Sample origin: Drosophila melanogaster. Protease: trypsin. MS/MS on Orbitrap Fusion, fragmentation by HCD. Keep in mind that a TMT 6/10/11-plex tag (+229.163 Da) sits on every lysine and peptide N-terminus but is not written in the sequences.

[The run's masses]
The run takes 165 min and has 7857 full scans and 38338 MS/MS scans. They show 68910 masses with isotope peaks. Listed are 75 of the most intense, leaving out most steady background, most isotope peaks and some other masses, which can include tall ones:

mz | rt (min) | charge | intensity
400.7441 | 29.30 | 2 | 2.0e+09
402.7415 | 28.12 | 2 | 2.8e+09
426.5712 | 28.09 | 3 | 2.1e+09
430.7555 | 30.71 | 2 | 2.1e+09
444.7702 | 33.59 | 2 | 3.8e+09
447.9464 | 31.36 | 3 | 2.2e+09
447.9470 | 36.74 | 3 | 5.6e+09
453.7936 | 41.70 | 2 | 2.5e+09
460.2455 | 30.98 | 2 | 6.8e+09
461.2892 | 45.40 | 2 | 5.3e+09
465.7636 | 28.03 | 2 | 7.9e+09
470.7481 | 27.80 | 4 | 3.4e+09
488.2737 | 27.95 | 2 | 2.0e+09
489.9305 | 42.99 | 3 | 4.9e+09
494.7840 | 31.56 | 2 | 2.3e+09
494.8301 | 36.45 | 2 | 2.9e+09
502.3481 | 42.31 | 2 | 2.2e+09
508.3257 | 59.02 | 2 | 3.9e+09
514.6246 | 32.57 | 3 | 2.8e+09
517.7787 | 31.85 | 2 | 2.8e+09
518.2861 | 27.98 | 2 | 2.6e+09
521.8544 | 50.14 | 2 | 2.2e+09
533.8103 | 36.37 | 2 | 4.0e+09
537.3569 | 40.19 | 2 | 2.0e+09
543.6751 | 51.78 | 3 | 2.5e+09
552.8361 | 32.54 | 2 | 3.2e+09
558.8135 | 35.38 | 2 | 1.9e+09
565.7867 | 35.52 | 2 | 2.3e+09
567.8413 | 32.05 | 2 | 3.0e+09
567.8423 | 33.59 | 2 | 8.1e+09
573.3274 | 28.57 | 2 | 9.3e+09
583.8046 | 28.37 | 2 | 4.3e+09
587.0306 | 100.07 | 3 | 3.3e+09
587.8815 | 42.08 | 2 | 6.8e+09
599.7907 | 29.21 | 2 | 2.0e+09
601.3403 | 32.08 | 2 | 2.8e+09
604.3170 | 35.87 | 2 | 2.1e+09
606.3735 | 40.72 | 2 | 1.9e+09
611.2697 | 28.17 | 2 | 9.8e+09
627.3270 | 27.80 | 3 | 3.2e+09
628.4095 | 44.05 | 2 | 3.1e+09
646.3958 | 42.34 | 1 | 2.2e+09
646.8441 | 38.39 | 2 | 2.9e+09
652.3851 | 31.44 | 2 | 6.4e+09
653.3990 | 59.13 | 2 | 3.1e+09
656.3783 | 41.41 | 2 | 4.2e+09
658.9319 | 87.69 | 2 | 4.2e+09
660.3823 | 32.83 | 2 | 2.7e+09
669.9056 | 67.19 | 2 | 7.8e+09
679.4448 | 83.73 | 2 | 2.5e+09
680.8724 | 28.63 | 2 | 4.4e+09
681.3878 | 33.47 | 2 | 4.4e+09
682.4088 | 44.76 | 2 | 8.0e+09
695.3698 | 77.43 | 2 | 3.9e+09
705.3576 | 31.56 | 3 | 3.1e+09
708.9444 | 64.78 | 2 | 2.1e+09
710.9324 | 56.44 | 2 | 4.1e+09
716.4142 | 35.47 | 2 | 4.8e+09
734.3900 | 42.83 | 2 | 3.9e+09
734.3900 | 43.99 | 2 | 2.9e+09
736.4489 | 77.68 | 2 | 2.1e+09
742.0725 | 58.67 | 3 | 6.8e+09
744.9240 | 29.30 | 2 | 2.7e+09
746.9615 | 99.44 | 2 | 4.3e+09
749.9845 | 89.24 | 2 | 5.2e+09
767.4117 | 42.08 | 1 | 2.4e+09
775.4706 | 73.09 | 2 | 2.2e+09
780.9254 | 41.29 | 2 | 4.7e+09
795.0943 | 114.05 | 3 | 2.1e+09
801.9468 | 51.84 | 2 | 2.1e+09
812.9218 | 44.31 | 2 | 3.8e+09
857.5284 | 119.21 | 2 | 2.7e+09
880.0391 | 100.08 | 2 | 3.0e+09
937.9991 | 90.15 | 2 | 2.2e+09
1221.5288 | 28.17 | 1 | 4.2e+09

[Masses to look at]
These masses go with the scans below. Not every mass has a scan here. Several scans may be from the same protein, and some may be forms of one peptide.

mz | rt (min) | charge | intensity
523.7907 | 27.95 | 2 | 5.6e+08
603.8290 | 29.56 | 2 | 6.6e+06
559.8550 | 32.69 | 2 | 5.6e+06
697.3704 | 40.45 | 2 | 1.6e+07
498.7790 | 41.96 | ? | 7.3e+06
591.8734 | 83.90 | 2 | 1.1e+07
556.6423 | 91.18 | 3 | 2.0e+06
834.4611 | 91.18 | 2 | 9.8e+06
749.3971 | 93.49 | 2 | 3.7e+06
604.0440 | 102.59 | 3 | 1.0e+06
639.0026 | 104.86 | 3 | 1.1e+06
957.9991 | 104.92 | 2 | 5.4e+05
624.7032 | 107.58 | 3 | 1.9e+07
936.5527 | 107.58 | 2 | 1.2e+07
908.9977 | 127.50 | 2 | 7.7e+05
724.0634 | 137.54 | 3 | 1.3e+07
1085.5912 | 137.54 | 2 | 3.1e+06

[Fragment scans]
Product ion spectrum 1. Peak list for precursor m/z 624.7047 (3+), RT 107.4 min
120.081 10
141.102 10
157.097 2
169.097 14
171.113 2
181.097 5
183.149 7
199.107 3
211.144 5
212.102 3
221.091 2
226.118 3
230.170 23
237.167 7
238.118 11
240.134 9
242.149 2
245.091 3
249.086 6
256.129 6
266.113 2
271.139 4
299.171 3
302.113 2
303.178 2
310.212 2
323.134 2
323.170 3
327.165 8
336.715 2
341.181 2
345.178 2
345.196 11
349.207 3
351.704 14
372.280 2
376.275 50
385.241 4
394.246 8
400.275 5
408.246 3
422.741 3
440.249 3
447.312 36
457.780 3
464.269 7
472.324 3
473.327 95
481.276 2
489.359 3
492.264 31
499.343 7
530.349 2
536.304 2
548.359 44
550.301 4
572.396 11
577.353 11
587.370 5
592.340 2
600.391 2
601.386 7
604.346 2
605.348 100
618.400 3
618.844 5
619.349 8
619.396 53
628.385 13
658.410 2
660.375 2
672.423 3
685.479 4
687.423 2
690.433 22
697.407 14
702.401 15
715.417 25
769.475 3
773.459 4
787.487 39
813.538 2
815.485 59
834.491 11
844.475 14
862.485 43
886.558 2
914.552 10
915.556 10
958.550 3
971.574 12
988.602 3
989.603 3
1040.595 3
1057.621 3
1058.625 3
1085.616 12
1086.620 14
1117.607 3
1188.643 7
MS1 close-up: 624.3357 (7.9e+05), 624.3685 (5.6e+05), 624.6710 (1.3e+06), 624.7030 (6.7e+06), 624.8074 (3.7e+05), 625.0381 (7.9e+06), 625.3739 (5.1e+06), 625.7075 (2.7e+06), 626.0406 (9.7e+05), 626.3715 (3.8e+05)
Proposed peptides:
* DFLPIVGNPAATAK, 99%
From: Protein windpipe (wdp, Q9W266)
Fragment assignments: 376.275: y1, 447.312: y2, 548.359: y3, 619.396: y4, 690.433: y5, 787.487: y6, 394.246: y6^2, 958.550: y8, 1057.621: y9, 345.196: b1, 492.264: b2, 605.348: b3, 702.401: b4, 815.485: b5, 914.552: b6, 971.574: b7, 1085.616: b8, 530.349: y3-H2O, 601.386: y4-H2O, 672.423: y5-H2O, 336.715: y5-H2O^2, 769.475: y6-H2O, 385.241: y6-H2O^2, 1040.595: y9-NH3, 464.269: a2, 577.353: a3, 886.558: a6, 141.102: int. PA-CO, 157.097: int. VG, 169.097: int. PA, 183.149: int. LP-CO, 211.144: int. LP, 212.102: int. NP, 240.134: int. PAA, 271.139: int. VGN, 310.212: int. PIV, 341.181: int. PAAT, 481.276: int. PIVGN, 120.081: immonium F, 230.170: intact tag, 915.556: b6 13C, 1058.625: y9 13C, 1086.620: b8 13C

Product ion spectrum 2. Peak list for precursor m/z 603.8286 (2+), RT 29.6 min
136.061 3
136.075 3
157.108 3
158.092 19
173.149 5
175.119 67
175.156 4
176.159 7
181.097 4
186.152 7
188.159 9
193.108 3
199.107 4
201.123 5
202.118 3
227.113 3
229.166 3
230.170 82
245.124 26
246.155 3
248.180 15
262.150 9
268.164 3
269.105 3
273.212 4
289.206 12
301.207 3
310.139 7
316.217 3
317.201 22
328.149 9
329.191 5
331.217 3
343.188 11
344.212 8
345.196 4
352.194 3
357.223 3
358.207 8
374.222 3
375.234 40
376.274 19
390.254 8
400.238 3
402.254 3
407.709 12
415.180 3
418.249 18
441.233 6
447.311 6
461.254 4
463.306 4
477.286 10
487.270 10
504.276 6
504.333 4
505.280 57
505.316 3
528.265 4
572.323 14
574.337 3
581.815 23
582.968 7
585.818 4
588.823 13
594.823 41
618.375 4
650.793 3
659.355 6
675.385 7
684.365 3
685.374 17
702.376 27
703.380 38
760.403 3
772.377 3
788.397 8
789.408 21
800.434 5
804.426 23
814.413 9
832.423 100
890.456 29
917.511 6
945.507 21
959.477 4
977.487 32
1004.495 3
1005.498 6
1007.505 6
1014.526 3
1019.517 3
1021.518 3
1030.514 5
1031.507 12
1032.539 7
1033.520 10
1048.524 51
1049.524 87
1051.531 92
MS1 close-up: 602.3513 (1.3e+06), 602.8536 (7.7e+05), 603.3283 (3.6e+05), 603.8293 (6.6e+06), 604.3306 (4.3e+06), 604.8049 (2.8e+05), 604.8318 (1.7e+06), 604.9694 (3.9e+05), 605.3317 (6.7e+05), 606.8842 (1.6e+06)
Proposed peptides:
* STSPTELSR, 99%
From: LD03464p (CG8841, Q52KA6)
Fragment assignments: 175.119: y1, 262.150: y2, 375.234: y3, 504.276: y4, 702.376: y6, 789.408: y7, 890.456: y8, 317.201: b1, 418.249: b2, 505.280: b3, 703.380: b5, 832.423: b6, 945.507: b7, 1032.539: b8, 157.108: y1-H2O, 158.092: y1-NH3, 245.124: y2-NH3, 357.223: y3-H2O, 358.207: y3-NH3, 684.365: y6-H2O, 772.377: y7-NH3, 400.238: b2-H2O, 487.270: b3-H2O, 685.374: b5-H2O, 814.413: b6-H2O, 1014.526: b8-H2O, 289.206: a1, 390.254: a2, 477.286: a3, 675.385: a5, 804.426: a6, 917.511: a7, 594.823: precursor-H2O^2, 181.097: int. PT-H2O, 199.107: int. PT, 201.123: int. LS, 310.139: int. PTE-H2O, 328.149: int. PTE, 415.180: int. SPTE, 441.233: int. PTEL, 528.265: int. PTELS, 230.170: intact tag

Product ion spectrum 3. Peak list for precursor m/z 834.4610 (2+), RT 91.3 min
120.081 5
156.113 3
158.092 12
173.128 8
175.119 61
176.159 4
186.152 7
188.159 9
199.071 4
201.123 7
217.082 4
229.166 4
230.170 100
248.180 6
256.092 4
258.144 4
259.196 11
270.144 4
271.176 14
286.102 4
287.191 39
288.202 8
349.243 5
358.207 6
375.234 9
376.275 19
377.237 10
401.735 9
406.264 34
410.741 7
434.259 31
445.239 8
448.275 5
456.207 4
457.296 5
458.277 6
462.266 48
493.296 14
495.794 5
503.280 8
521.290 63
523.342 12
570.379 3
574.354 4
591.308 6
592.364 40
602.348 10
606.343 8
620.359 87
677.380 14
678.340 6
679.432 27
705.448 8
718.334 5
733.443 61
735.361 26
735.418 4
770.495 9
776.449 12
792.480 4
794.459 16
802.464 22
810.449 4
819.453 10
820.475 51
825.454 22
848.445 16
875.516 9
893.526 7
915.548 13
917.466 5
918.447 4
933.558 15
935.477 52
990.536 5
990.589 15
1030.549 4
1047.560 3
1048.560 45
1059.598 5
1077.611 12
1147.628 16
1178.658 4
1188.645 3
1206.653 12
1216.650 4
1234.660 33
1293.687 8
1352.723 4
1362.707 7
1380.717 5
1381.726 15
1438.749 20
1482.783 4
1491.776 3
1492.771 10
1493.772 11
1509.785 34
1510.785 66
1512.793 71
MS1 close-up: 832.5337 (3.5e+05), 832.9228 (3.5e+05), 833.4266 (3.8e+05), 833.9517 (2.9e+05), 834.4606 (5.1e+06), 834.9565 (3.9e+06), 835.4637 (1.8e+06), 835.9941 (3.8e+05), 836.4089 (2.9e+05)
Proposed peptides:
* GFSVISLGSESSLR, 99%
From: Cleavage and polyadenylation specificity factor subunit 6 (Cpsf6, Q9VSH4)
Fragment assignments: 175.119: y1, 288.202: y2, 375.234: y3, 462.266: y4, 591.308: y5, 678.340: y6, 735.361: y7, 848.445: y8, 935.477: y9, 1048.560: y10, 1147.628: y11, 1234.660: y12, 1381.726: y13, 287.191: b1, 434.259: b2, 521.290: b3, 620.359: b4, 733.443: b5, 820.475: b6, 933.558: b7, 1077.611: b9, 1206.653: b10, 1293.687: b11, 1380.717: b12, 158.092: y1-NH3, 271.176: y2-NH3, 358.207: y3-NH3, 445.239: y4-NH3, 718.334: y7-NH3, 917.466: y9-H2O, 918.447: y9-NH3, 1030.549: y10-H2O, 1216.650: y12-H2O, 503.280: b3-H2O, 602.348: b4-H2O, 802.464: b6-H2O, 915.548: b7-H2O, 1059.598: b9-H2O, 1188.645: b10-H2O, 1362.707: b12-H2O, 259.196: a1, 406.264: a2, 493.296: a3, 592.364: a4, 705.448: a5, 792.480: a6, 1178.658: a10, 1352.723: a12, 825.454: precursor-H2O^2, 173.128: int. IS-CO, 199.071: int. SE-H2O, 201.123: int. IS, 217.082: int. SE, 258.144: int. SLG, 120.081: immonium F, 230.170: intact tag

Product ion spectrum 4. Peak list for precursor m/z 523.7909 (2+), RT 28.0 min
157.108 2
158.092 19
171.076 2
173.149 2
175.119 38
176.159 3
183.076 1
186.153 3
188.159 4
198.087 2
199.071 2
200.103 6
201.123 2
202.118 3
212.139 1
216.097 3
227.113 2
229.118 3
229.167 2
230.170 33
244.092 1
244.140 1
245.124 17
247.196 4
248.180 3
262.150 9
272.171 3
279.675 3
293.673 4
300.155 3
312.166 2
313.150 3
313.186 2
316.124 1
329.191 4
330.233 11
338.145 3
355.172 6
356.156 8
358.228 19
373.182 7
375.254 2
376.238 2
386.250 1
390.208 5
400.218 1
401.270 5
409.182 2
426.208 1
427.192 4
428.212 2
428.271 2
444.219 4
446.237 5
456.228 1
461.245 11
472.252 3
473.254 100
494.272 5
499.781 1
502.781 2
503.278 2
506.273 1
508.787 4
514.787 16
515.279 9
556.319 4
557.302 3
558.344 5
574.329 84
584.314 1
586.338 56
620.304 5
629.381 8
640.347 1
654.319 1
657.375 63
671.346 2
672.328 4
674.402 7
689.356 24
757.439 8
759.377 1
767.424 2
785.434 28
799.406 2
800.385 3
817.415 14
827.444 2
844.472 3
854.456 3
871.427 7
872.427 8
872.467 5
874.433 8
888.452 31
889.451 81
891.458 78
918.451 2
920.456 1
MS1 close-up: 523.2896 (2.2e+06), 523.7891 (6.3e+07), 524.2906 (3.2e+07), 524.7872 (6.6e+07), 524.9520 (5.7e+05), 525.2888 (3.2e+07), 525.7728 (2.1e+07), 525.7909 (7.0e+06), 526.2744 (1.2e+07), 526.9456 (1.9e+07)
Proposed peptides:
* QDLAQSR, 99%
From: Moesin/ezrin/radixin homolog 1 (Moe, P46150)
Fragment assignments: 175.119: y1, 262.150: y2, 390.208: y3, 461.245: y4, 574.329: y5, 689.356: y6, 358.228: b1, 473.254: b2, 586.338: b3, 657.375: b4, 785.434: b5, 872.467: b6, 157.108: y1-H2O, 158.092: y1-NH3, 244.140: y2-H2O, 245.124: y2-NH3, 373.182: y3-NH3, 444.219: y4-NH3, 556.319: y5-H2O, 557.302: y5-NH3, 671.346: y6-H2O, 672.328: y6-NH3, 456.228: b2-NH3, 640.347: b4-NH3, 767.424: b5-H2O, 854.456: b6-H2O, 330.233: a1, 558.344: a3, 629.381: a4, 757.439: a5, 844.472: a6, 514.787: precursor-H2O^2, 515.279: precursor-NH3^2, 198.087: int. QS-H2O, 200.103: int. AQ, 201.123: int. DL-CO, 216.097: int. QS, 229.118: int. DL, 300.155: int. DLA, 313.186: int. LAQ, 400.218: int. LAQS, 428.212: int. DLAQ, 230.170: intact tag

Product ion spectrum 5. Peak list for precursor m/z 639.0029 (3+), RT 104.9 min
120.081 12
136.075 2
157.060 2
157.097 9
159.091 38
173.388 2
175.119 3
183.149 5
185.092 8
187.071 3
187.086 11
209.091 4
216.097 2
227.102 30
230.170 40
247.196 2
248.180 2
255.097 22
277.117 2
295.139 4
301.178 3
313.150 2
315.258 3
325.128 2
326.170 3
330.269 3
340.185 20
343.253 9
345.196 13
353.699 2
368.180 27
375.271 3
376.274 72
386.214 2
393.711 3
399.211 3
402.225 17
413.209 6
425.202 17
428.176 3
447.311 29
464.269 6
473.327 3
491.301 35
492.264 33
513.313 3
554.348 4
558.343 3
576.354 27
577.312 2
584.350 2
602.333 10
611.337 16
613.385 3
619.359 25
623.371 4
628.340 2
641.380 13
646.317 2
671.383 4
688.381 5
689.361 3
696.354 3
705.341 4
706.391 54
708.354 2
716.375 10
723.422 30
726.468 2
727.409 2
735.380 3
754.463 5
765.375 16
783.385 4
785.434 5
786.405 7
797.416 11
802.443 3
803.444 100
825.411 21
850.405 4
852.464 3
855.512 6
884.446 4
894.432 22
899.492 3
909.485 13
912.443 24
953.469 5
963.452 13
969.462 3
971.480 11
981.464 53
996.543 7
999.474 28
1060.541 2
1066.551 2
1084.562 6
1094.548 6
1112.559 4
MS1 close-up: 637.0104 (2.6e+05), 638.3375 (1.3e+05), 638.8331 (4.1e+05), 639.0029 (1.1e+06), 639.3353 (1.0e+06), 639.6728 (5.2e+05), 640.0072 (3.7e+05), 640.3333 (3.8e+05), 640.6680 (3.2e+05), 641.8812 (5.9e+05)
Proposed peptides:
* DFFWSSLPSQDK, 99%
From: LD03464p (CG8841, Q52KA6)
Fragment assignments: 376.274: y1, 491.301: y2, 619.359: y3, 706.391: y4, 353.699: y4^2, 803.444: y5, 402.225: y5^2, 345.196: b1, 492.264: b2, 825.411: b4, 912.443: b5, 999.474: b6, 1112.559: b7, 602.333: y3-NH3, 301.178: y3-H2O^2, 688.381: y4-H2O, 689.361: y4-NH3, 785.434: y5-H2O, 393.711: y5-NH3^2, 894.432: b5-H2O, 981.464: b6-H2O, 1094.548: b7-H2O, 464.269: a2, 611.337: a3, 797.416: a4, 884.446: a5, 971.480: a6, 1084.562: a7, 157.097: int. PS-CO, 185.092: int. PS, 216.097: int. SQ, 295.139: int. PSQ-H2O, 313.150: int. PSQ, 428.176: int. PSQD, 120.081: immonium F, 159.091: immonium W, 230.170: intact tag

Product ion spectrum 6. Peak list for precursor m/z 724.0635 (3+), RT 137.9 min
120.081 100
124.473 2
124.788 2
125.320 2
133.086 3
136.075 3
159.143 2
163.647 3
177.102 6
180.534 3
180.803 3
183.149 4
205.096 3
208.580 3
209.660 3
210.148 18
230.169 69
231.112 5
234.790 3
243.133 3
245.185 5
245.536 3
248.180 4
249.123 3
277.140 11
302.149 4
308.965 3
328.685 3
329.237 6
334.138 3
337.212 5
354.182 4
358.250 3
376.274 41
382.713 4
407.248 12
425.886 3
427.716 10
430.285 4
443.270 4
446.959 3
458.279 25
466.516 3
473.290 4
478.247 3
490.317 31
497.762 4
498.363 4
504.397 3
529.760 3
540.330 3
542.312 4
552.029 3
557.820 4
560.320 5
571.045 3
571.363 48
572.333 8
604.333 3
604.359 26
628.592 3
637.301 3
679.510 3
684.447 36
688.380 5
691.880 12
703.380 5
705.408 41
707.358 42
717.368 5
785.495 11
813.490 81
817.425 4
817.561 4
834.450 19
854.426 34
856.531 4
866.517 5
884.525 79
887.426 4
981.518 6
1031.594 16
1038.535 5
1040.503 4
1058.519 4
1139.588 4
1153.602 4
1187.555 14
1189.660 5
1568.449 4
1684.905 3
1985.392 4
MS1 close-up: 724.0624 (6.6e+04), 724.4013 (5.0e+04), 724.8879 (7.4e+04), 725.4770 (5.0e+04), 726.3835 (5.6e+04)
Proposed peptides:
* VELLEAFTGFETNNK, 99%
From: Phospholipid scramblase (scramb1, Q9VT88)
Fragment assignments: 376.274: y1, 490.317: y2, 604.359: y3, 705.408: y4, 834.450: y5, 981.518: y6, 1038.535: y7, 1139.588: y8, 329.237: b1, 458.279: b2, 571.363: b3, 684.447: b4, 813.490: b5, 884.525: b6, 1031.594: b7, 1189.660: b9, 473.290: y2-NH3, 688.380: y4-NH3, 817.425: y5-NH3, 866.517: b6-H2O, 430.285: a2, 785.495: a5, 856.531: a6, 177.102: int. GF-CO, 205.096: int. GF, 231.112: int. FT-H2O, 243.133: int. EL, 249.123: int. FT, 334.138: int. GFE, 120.081: immonium F, 230.169: intact tag

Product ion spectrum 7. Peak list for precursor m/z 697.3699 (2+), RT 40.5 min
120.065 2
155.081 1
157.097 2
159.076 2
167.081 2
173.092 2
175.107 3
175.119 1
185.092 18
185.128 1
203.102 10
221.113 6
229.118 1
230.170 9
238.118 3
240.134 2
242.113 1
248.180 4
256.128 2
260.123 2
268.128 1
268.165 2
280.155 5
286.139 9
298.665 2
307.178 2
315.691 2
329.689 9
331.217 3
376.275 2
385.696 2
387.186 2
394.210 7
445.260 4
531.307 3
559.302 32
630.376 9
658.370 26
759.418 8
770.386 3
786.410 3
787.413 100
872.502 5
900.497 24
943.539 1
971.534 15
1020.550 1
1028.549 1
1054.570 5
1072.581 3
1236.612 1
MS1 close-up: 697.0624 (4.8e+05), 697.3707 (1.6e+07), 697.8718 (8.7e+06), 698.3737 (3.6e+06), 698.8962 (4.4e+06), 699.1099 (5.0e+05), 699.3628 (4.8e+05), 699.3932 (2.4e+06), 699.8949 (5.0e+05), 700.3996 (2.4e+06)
Proposed peptides:
* TNNVEIATTTT, 99%
From: Fiery mountain, isoform D (fmt, M9PEH8)
Fragment assignments: 120.065: y1, 221.113: y2, 331.217: b1, 445.260: b2, 559.302: b3, 658.370: b4, 787.413: b5, 900.497: b6, 971.534: b7, 1072.581: b8, 203.102: y2-H2O, 770.386: b5-NH3, 1054.570: b8-H2O, 531.307: a3, 630.376: a4, 759.418: a5, 872.502: a6, 943.539: a7, 155.081: int. AT-H2O, 173.092: int. AT, 185.128: int. IA, 229.118: int. VE, 230.170: intact tag

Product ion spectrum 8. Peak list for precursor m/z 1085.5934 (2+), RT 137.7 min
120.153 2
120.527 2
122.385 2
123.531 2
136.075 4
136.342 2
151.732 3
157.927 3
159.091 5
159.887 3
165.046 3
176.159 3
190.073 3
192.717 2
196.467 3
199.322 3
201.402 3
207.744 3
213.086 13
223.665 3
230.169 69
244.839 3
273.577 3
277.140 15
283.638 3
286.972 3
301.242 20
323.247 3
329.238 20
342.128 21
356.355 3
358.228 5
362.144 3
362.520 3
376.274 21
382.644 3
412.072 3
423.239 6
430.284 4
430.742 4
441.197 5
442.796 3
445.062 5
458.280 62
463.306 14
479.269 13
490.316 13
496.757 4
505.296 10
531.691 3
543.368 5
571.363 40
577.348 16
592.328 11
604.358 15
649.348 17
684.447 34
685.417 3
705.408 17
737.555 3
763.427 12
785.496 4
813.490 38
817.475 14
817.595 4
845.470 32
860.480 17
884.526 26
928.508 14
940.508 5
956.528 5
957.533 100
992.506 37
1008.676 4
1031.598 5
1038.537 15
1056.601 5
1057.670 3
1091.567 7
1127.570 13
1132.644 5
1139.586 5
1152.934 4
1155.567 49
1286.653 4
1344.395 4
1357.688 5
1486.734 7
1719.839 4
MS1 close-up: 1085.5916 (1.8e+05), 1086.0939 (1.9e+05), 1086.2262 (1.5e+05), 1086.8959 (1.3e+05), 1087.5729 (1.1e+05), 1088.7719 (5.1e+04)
Same neutral mass as scan 6, in a different charge state and at about the same time. Shared peaks include scan 6's b6, b7, y1, y2, y3, y4, y7 and y8.
Proposed peptides:
* VELLEAFTGFETNNK, 99%
From: Phospholipid scramblase (scramb1, Q9VT88)
Fragment assignments: 376.274: y1, 490.316: y2, 604.358: y3, 705.408: y4, 1038.537: y7, 1139.586: y8, 1286.653: y9, 1357.688: y10, 1486.734: y11, 329.238: b1, 458.280: b2, 571.363: b3, 684.447: b4, 813.490: b5, 884.526: b6, 1031.598: b7, 1132.644: b8, 301.242: a1, 430.284: a2, 543.368: a3, 785.496: a5, 230.169: intact tag

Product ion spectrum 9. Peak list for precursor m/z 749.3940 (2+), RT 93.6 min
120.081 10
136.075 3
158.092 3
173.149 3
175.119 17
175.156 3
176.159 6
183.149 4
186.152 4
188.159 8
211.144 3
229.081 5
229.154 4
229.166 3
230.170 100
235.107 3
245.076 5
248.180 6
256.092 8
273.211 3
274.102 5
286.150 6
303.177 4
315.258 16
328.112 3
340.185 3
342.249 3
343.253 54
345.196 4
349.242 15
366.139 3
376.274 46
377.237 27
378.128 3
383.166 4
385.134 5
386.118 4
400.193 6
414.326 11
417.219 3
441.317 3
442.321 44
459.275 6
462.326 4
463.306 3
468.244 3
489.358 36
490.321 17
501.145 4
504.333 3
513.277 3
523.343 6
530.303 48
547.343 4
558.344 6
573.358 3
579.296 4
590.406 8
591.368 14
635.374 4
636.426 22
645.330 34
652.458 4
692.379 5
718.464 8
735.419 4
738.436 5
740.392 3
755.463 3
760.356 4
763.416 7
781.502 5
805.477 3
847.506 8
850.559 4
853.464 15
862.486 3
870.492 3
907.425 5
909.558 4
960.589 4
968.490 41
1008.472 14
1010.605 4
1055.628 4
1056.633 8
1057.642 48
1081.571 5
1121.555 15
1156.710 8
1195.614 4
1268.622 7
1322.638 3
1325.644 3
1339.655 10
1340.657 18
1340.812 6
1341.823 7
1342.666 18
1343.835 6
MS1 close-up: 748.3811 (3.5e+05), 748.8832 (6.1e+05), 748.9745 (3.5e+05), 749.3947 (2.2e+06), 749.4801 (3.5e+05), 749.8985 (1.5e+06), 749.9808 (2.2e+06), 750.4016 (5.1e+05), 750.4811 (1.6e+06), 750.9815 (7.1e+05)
Proposed peptides:
* FLTFDDLNQR, 99%
From: Serine/threonine-protein kinase hippo (hpo, Q8T0S6)
Fragment assignments: 175.119: y1, 303.177: y2, 417.219: y3, 530.303: y4, 645.330: y5, 760.356: y6, 907.425: y7, 1008.472: y8, 1121.555: y9, 377.237: b1, 490.321: b2, 591.368: b3, 738.436: b4, 853.464: b5, 968.490: b6, 1081.571: b7, 1195.614: b8, 158.092: y1-NH3, 286.150: y2-NH3, 400.193: y3-NH3, 513.277: y4-NH3, 573.358: b3-H2O, 349.242: a1, 462.326: a2, 740.392: precursor-H2O^2, 378.128: int. FDD, 120.081: immonium F, 230.170: intact tag
Looks chimeric with: LVPLEQTIK, 2+, precursor 749.98. Ions: 376.274: y1, 442.321: b2, 489.358: y2, 590.406: y3, 652.458: b4, 718.464: y4, 781.502: b5, 847.506: y5, 909.558: b6, 960.589: y6, 1010.605: b7, 1057.642: y7, 1156.710: y8

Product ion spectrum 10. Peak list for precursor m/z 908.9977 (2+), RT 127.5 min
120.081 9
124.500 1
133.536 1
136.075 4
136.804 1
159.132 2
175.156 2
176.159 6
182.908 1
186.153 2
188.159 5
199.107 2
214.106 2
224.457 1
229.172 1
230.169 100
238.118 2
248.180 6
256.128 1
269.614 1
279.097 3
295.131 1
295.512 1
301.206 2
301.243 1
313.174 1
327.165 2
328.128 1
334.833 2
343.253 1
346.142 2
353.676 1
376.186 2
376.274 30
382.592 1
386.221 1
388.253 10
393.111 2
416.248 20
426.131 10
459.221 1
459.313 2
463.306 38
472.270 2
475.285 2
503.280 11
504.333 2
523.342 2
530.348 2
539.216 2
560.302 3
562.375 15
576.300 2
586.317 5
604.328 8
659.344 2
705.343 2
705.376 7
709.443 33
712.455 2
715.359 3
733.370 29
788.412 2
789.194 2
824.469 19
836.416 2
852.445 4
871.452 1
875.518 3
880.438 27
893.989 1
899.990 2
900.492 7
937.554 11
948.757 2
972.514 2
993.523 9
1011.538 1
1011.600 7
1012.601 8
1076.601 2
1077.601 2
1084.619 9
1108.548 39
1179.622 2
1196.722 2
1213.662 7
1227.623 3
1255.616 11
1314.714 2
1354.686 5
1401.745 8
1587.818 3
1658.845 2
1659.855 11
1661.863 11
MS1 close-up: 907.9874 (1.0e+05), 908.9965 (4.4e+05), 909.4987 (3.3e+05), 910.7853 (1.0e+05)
Proposed peptides:
* WSTEFIDFVSK, 99%
From: Serine/threonine-protein kinase hippo (hpo, Q8T0S6)
Fragment assignments: 376.274: y1, 463.306: y2, 562.375: y3, 709.443: y4, 824.469: y5, 937.554: y6, 1084.619: y7, 1213.662: y8, 1314.714: y9, 1401.745: y10, 416.248: b1, 503.280: b2, 604.328: b3, 733.370: b4, 880.438: b5, 993.523: b6, 1108.548: b7, 1255.616: b8, 1354.686: b9, 586.317: b3-H2O, 715.359: b4-H2O, 388.253: a1, 475.285: a2, 705.376: a4, 852.445: a5, 1227.623: a8, 899.990: precursor-H2O^2, 376.186: int. FID, 120.081: immonium F, 230.169: intact tag

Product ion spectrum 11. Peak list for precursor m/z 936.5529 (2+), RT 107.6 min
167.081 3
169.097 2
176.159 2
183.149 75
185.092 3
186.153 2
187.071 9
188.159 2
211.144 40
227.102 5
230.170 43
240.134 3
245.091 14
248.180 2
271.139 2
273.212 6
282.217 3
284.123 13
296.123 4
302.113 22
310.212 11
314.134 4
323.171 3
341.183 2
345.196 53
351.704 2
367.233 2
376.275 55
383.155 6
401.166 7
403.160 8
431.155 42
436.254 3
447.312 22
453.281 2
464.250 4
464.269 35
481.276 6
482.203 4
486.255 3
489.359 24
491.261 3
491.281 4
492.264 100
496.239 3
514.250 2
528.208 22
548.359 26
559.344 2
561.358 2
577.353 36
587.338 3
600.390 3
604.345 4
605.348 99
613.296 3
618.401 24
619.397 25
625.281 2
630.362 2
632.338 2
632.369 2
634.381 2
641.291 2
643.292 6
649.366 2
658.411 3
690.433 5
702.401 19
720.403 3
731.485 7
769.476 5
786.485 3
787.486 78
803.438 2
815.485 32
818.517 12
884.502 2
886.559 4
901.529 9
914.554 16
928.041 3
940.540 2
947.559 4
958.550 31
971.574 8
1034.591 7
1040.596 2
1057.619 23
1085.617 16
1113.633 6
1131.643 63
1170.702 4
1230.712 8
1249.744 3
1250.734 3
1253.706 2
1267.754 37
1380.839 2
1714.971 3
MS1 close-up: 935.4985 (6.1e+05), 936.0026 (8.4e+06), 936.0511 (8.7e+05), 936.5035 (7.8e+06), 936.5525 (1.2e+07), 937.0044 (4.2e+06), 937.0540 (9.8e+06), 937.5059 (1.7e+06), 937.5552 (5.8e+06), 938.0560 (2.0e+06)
The same neutral mass as scan 1, in a different charge state and at about the same time. The peaks in common include that scan's y1, y2, y3, y4, y5, y6, y8 and y9.
Proposed peptides:
* DFLPIVGNPAATAK, 99%
From: Protein windpipe (wdp, Q9W266)
Fragment assignments: 376.275: y1, 447.312: y2, 548.359: y3, 619.397: y4, 690.433: y5, 787.486: y6, 901.529: y7, 958.550: y8, 1057.619: y9, 1170.702: y10, 1267.754: y11, 634.381: y11^2, 1380.839: y12, 345.196: b1, 492.264: b2, 605.348: b3, 702.401: b4, 815.485: b5, 914.554: b6, 971.574: b7, 1085.617: b8, 1253.706: b10, 769.476: y6-H2O, 884.502: y7-NH3, 940.540: y8-H2O, 1040.596: y9-NH3, 1249.744: y11-H2O, 1250.734: y11-NH3, 587.338: b3-H2O, 464.269: a2, 577.353: a3, 886.559: a6, 928.041: precursor-NH3^2, 169.097: int. PA, 183.149: int. LP-CO, 211.144: int. LP, 240.134: int. PAA, 271.139: int. VGN, 310.212: int. PIV, 341.183: int. PAAT, 367.233: int. PIVG, 481.276: int. PIVGN, 230.170: intact tag

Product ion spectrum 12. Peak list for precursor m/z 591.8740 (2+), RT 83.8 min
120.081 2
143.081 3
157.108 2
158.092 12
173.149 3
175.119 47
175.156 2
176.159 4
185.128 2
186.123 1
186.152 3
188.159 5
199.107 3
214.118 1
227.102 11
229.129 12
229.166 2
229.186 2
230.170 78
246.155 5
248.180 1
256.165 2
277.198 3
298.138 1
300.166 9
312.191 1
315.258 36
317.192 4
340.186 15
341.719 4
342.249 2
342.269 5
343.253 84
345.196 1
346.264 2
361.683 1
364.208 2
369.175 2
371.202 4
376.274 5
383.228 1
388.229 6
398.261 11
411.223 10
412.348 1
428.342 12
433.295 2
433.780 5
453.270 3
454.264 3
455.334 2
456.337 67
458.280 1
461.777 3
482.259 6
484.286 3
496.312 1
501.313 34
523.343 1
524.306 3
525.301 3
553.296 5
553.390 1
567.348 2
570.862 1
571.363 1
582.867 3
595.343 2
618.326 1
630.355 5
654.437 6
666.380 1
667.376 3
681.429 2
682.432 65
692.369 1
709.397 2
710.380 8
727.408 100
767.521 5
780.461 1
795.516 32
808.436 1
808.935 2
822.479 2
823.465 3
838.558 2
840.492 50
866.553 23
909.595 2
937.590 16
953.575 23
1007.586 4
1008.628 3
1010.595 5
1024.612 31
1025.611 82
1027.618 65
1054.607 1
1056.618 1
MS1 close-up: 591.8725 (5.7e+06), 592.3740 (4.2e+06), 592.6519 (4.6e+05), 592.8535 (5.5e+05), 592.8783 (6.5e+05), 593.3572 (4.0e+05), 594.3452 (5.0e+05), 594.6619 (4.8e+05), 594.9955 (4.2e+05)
Proposed peptides:
* LLPELAAAR, 99%
From: FGGY carbohydrate kinase domain-containing protein (Dmel\CG11594, Q9VZJ8)
Fragment assignments: 175.119: y1, 246.155: y2, 317.192: y3, 388.229: y4, 501.313: y5, 630.355: y6, 727.408: y7, 364.208: y7^2, 840.492: y8, 343.253: b1, 456.337: b2, 553.390: b3, 682.432: b4, 795.516: b5, 866.553: b6, 937.590: b7, 1008.628: b8, 157.108: y1-H2O, 158.092: y1-NH3, 229.129: y2-NH3, 300.166: y3-NH3, 371.202: y4-NH3, 484.286: y5-NH3, 709.397: y7-H2O, 710.380: y7-NH3, 822.479: y8-H2O, 823.465: y8-NH3, 315.258: a1, 428.342: a2, 654.437: a4, 767.521: a5, 838.558: a6, 909.595: a7, 582.867: precursor-H2O^2, 143.081: int. AA, 185.128: int. LA, 199.107: int. PE-CO, 214.118: int. AAA, 227.102: int. PE, 256.165: int. LAA, 340.186: int. LPE, 411.223: int. PELA, 453.270: int. LPEL, 482.259: int. PELAA, 553.296: int. PELAAA, 230.170: intact tag

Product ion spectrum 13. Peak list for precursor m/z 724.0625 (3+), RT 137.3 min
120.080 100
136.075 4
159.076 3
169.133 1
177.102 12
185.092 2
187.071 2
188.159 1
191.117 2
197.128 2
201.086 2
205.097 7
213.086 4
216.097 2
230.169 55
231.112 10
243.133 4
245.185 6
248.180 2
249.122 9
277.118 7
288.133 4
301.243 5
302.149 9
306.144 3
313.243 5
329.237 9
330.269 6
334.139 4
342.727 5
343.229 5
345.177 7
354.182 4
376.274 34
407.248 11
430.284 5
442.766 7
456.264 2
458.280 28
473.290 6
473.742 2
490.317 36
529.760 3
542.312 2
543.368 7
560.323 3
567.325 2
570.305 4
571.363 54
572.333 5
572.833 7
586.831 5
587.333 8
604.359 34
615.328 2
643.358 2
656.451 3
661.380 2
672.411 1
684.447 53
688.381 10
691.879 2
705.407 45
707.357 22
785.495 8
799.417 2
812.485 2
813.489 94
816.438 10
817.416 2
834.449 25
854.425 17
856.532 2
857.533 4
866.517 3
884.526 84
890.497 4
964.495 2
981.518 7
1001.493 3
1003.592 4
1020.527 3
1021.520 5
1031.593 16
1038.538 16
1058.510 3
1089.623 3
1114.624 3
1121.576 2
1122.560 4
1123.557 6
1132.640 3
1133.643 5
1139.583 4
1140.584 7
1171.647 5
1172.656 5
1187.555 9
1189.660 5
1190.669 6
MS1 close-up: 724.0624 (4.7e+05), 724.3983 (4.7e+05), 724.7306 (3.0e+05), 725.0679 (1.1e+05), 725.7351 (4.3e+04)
The same precursor as scan 6. The peaks in common include that scan's y1, y2, y3, y4, y5, y6, y7 and y8.
Proposed peptides:
* VELLEAFTGFETNNK, 99%
From: Phospholipid scramblase (scramb1, Q9VT88)
Fragment assignments: 376.274: y1, 490.317: y2, 604.359: y3, 705.407: y4, 834.449: y5, 981.518: y6, 1038.538: y7, 1139.583: y8, 329.237: b1, 458.280: b2, 571.363: b3, 684.447: b4, 813.489: b5, 884.526: b6, 1031.593: b7, 1132.640: b8, 1189.660: b9, 473.290: y2-NH3, 587.333: y3-NH3, 688.381: y4-NH3, 816.438: y5-H2O, 817.416: y5-NH3, 964.495: y6-NH3, 1020.527: y7-H2O, 1021.520: y7-NH3, 1121.576: y8-H2O, 1122.560: y8-NH3, 866.517: b6-H2O, 1114.624: b8-H2O, 1171.647: b9-H2O, 301.243: a1, 430.284: a2, 543.368: a3, 656.451: a4, 785.495: a5, 856.532: a6, 1003.592: a7, 159.076: int. TG, 177.102: int. GF-CO, 201.086: int. EA, 205.097: int. GF, 216.097: int. TN, 231.112: int. FT-H2O, 243.133: int. EL, 249.122: int. FT, 277.118: int. FE, 288.133: int. FTG-H2O, 306.144: int. FTG, 334.139: int. GFE, 120.080: immonium F, 230.169: intact tag, 1123.557: y8-NH3 13C, 1172.656: b9-H2O 13C, 1190.669: b9 13C

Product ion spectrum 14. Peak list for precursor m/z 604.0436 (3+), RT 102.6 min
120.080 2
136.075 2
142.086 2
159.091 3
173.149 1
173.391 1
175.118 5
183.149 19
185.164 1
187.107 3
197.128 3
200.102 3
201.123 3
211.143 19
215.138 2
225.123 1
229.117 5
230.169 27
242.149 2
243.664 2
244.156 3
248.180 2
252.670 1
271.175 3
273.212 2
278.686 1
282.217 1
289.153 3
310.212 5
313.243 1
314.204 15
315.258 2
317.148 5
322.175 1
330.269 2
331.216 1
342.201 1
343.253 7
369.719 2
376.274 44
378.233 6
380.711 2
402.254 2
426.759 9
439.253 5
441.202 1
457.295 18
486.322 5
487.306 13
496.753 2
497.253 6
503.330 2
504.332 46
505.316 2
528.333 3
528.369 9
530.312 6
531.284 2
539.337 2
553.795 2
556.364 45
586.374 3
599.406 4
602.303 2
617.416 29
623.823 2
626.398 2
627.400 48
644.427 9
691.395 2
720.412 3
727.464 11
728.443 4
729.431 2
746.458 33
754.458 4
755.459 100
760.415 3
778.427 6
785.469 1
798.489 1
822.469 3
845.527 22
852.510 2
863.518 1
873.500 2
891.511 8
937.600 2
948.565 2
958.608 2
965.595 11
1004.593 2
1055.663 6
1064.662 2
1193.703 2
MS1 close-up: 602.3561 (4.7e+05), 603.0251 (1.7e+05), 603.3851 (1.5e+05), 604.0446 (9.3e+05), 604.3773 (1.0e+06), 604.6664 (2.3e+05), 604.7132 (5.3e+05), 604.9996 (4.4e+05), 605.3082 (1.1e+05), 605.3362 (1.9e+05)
Proposed peptides:
* INVAQPLVELQK, 99%
From: RE45514p (CG14883, Q6NP94)
Fragment assignments: 376.274: y1, 504.332: y2, 252.670: y2^2, 617.416: y3, 746.458: y4, 845.527: y5, 958.608: y6, 1055.663: y7, 528.333: y7^2, 343.253: b1, 457.295: b2, 556.364: b3, 627.400: b4, 755.459: b5, 852.510: b6, 965.595: b7, 1064.662: b8, 1193.703: b9, 486.322: y2-H2O, 487.306: y2-NH3, 244.156: y2-NH3^2, 599.406: y3-H2O, 728.443: y4-H2O, 729.431: y4-NH3, 539.337: b3-NH3, 948.565: b7-NH3, 315.258: a1, 528.369: a3, 727.464: a5, 937.600: a7, 183.149: int. PL-CO, 200.102: int. AQ, 201.123: int. VE-CO, 211.143: int. PL, 229.117: int. VE, 242.149: int. LQ, 310.212: int. PLV, 342.201: int. LVE, 439.253: int. PLVE, 230.169: intact tag

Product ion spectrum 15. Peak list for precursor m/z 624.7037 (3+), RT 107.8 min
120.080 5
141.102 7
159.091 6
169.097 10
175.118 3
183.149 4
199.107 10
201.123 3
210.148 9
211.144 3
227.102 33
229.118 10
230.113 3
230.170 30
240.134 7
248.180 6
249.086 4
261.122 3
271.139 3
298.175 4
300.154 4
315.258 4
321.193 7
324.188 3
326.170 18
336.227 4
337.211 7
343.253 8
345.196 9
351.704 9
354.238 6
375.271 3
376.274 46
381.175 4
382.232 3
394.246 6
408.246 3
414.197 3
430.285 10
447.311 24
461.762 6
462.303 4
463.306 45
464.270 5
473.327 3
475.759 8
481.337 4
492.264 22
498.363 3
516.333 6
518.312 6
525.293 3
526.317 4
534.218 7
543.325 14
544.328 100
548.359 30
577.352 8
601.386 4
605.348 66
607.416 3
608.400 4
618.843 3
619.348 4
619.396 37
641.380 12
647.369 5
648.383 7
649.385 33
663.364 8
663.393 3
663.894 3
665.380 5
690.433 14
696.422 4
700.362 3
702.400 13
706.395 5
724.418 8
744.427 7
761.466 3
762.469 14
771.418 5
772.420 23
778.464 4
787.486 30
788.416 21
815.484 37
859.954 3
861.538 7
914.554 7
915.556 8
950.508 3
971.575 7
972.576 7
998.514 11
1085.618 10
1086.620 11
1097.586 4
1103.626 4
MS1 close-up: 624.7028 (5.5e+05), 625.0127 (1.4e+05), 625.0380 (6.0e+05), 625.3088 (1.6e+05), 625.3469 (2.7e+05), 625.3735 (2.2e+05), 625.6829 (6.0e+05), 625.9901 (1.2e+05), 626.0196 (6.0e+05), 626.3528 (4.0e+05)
Same neutral mass as scan 11, at another charge and at about the same time. Shared peaks include that scan's b7, b8, y1, y2, y3, y4, y5 and y6.
Proposed peptides:
* DFLPIVGNPAATAK, 99%
From: Protein windpipe (wdp, Q9W266)
Fragment assignments: 376.274: y1, 447.311: y2, 548.359: y3, 619.396: y4, 690.433: y5, 787.486: y6, 394.246: y6^2, 345.196: b1, 492.264: b2, 605.348: b3, 702.400: b4, 815.484: b5, 914.554: b6, 971.575: b7, 1085.618: b8, 430.285: y2-NH3, 601.386: y4-H2O, 337.211: y5-NH3^2, 464.270: a2, 577.352: a3, 240.134: int. PAA, 271.139: int. VGN, 120.080: immonium F, 230.170: intact tag, 915.556: b6 13C, 972.576: b7 13C, 1086.620: b8 13C

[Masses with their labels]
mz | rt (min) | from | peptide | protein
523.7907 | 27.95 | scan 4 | QDLAQSR | Moe
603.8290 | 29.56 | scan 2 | STSPTELSR | LD03464p (Q52KA6)
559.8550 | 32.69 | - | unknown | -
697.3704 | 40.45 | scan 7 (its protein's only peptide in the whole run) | TNNVEIATTTT | fmt (rests on one peptide)
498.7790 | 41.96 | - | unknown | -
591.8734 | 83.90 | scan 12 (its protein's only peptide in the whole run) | LLPELAAAR | FGGY carbohydrate kinase domain-containing protein (Q9VZJ8) (rests on one peptide)
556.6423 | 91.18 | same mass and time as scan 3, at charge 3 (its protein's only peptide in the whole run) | GFSVISLGSESSLR | Cpsf6 (rests on one peptide)
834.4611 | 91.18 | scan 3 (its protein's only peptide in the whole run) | GFSVISLGSESSLR | Cpsf6 (rests on one peptide)
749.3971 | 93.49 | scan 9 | FLTFDDLNQR | hpo
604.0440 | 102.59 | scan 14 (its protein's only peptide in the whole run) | INVAQPLVELQK | RE45514p (Q6NP94) (rests on one peptide)
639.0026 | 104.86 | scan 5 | DFFWSSLPSQDK | LD03464p (Q52KA6)
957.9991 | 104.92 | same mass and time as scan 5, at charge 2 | DFFWSSLPSQDK | LD03464p (Q52KA6)
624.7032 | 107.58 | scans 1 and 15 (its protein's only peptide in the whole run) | DFLPIVGNPAATAK | wdp (rests on one peptide)
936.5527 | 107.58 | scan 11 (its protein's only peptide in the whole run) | DFLPIVGNPAATAK | wdp (rests on one peptide)
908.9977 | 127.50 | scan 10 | WSTEFIDFVSK | hpo
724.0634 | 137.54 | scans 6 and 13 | VELLEAFTGFETNNK | scramb1
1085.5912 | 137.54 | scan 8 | VELLEAFTGFETNNK | scramb1

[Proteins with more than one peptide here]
- Scans 2 and 5: 2 peptides of LD03464p (CG8841, Q52KA6). These scans cover residues 180-191 and 764-772 of its 901 residues.
- Scans 9 and 10: 2 peptides of Serine/threonine-protein kinase hippo (hpo, Q8T0S6). These scans cover residues 262-272 and 613-622 of its 669 residues.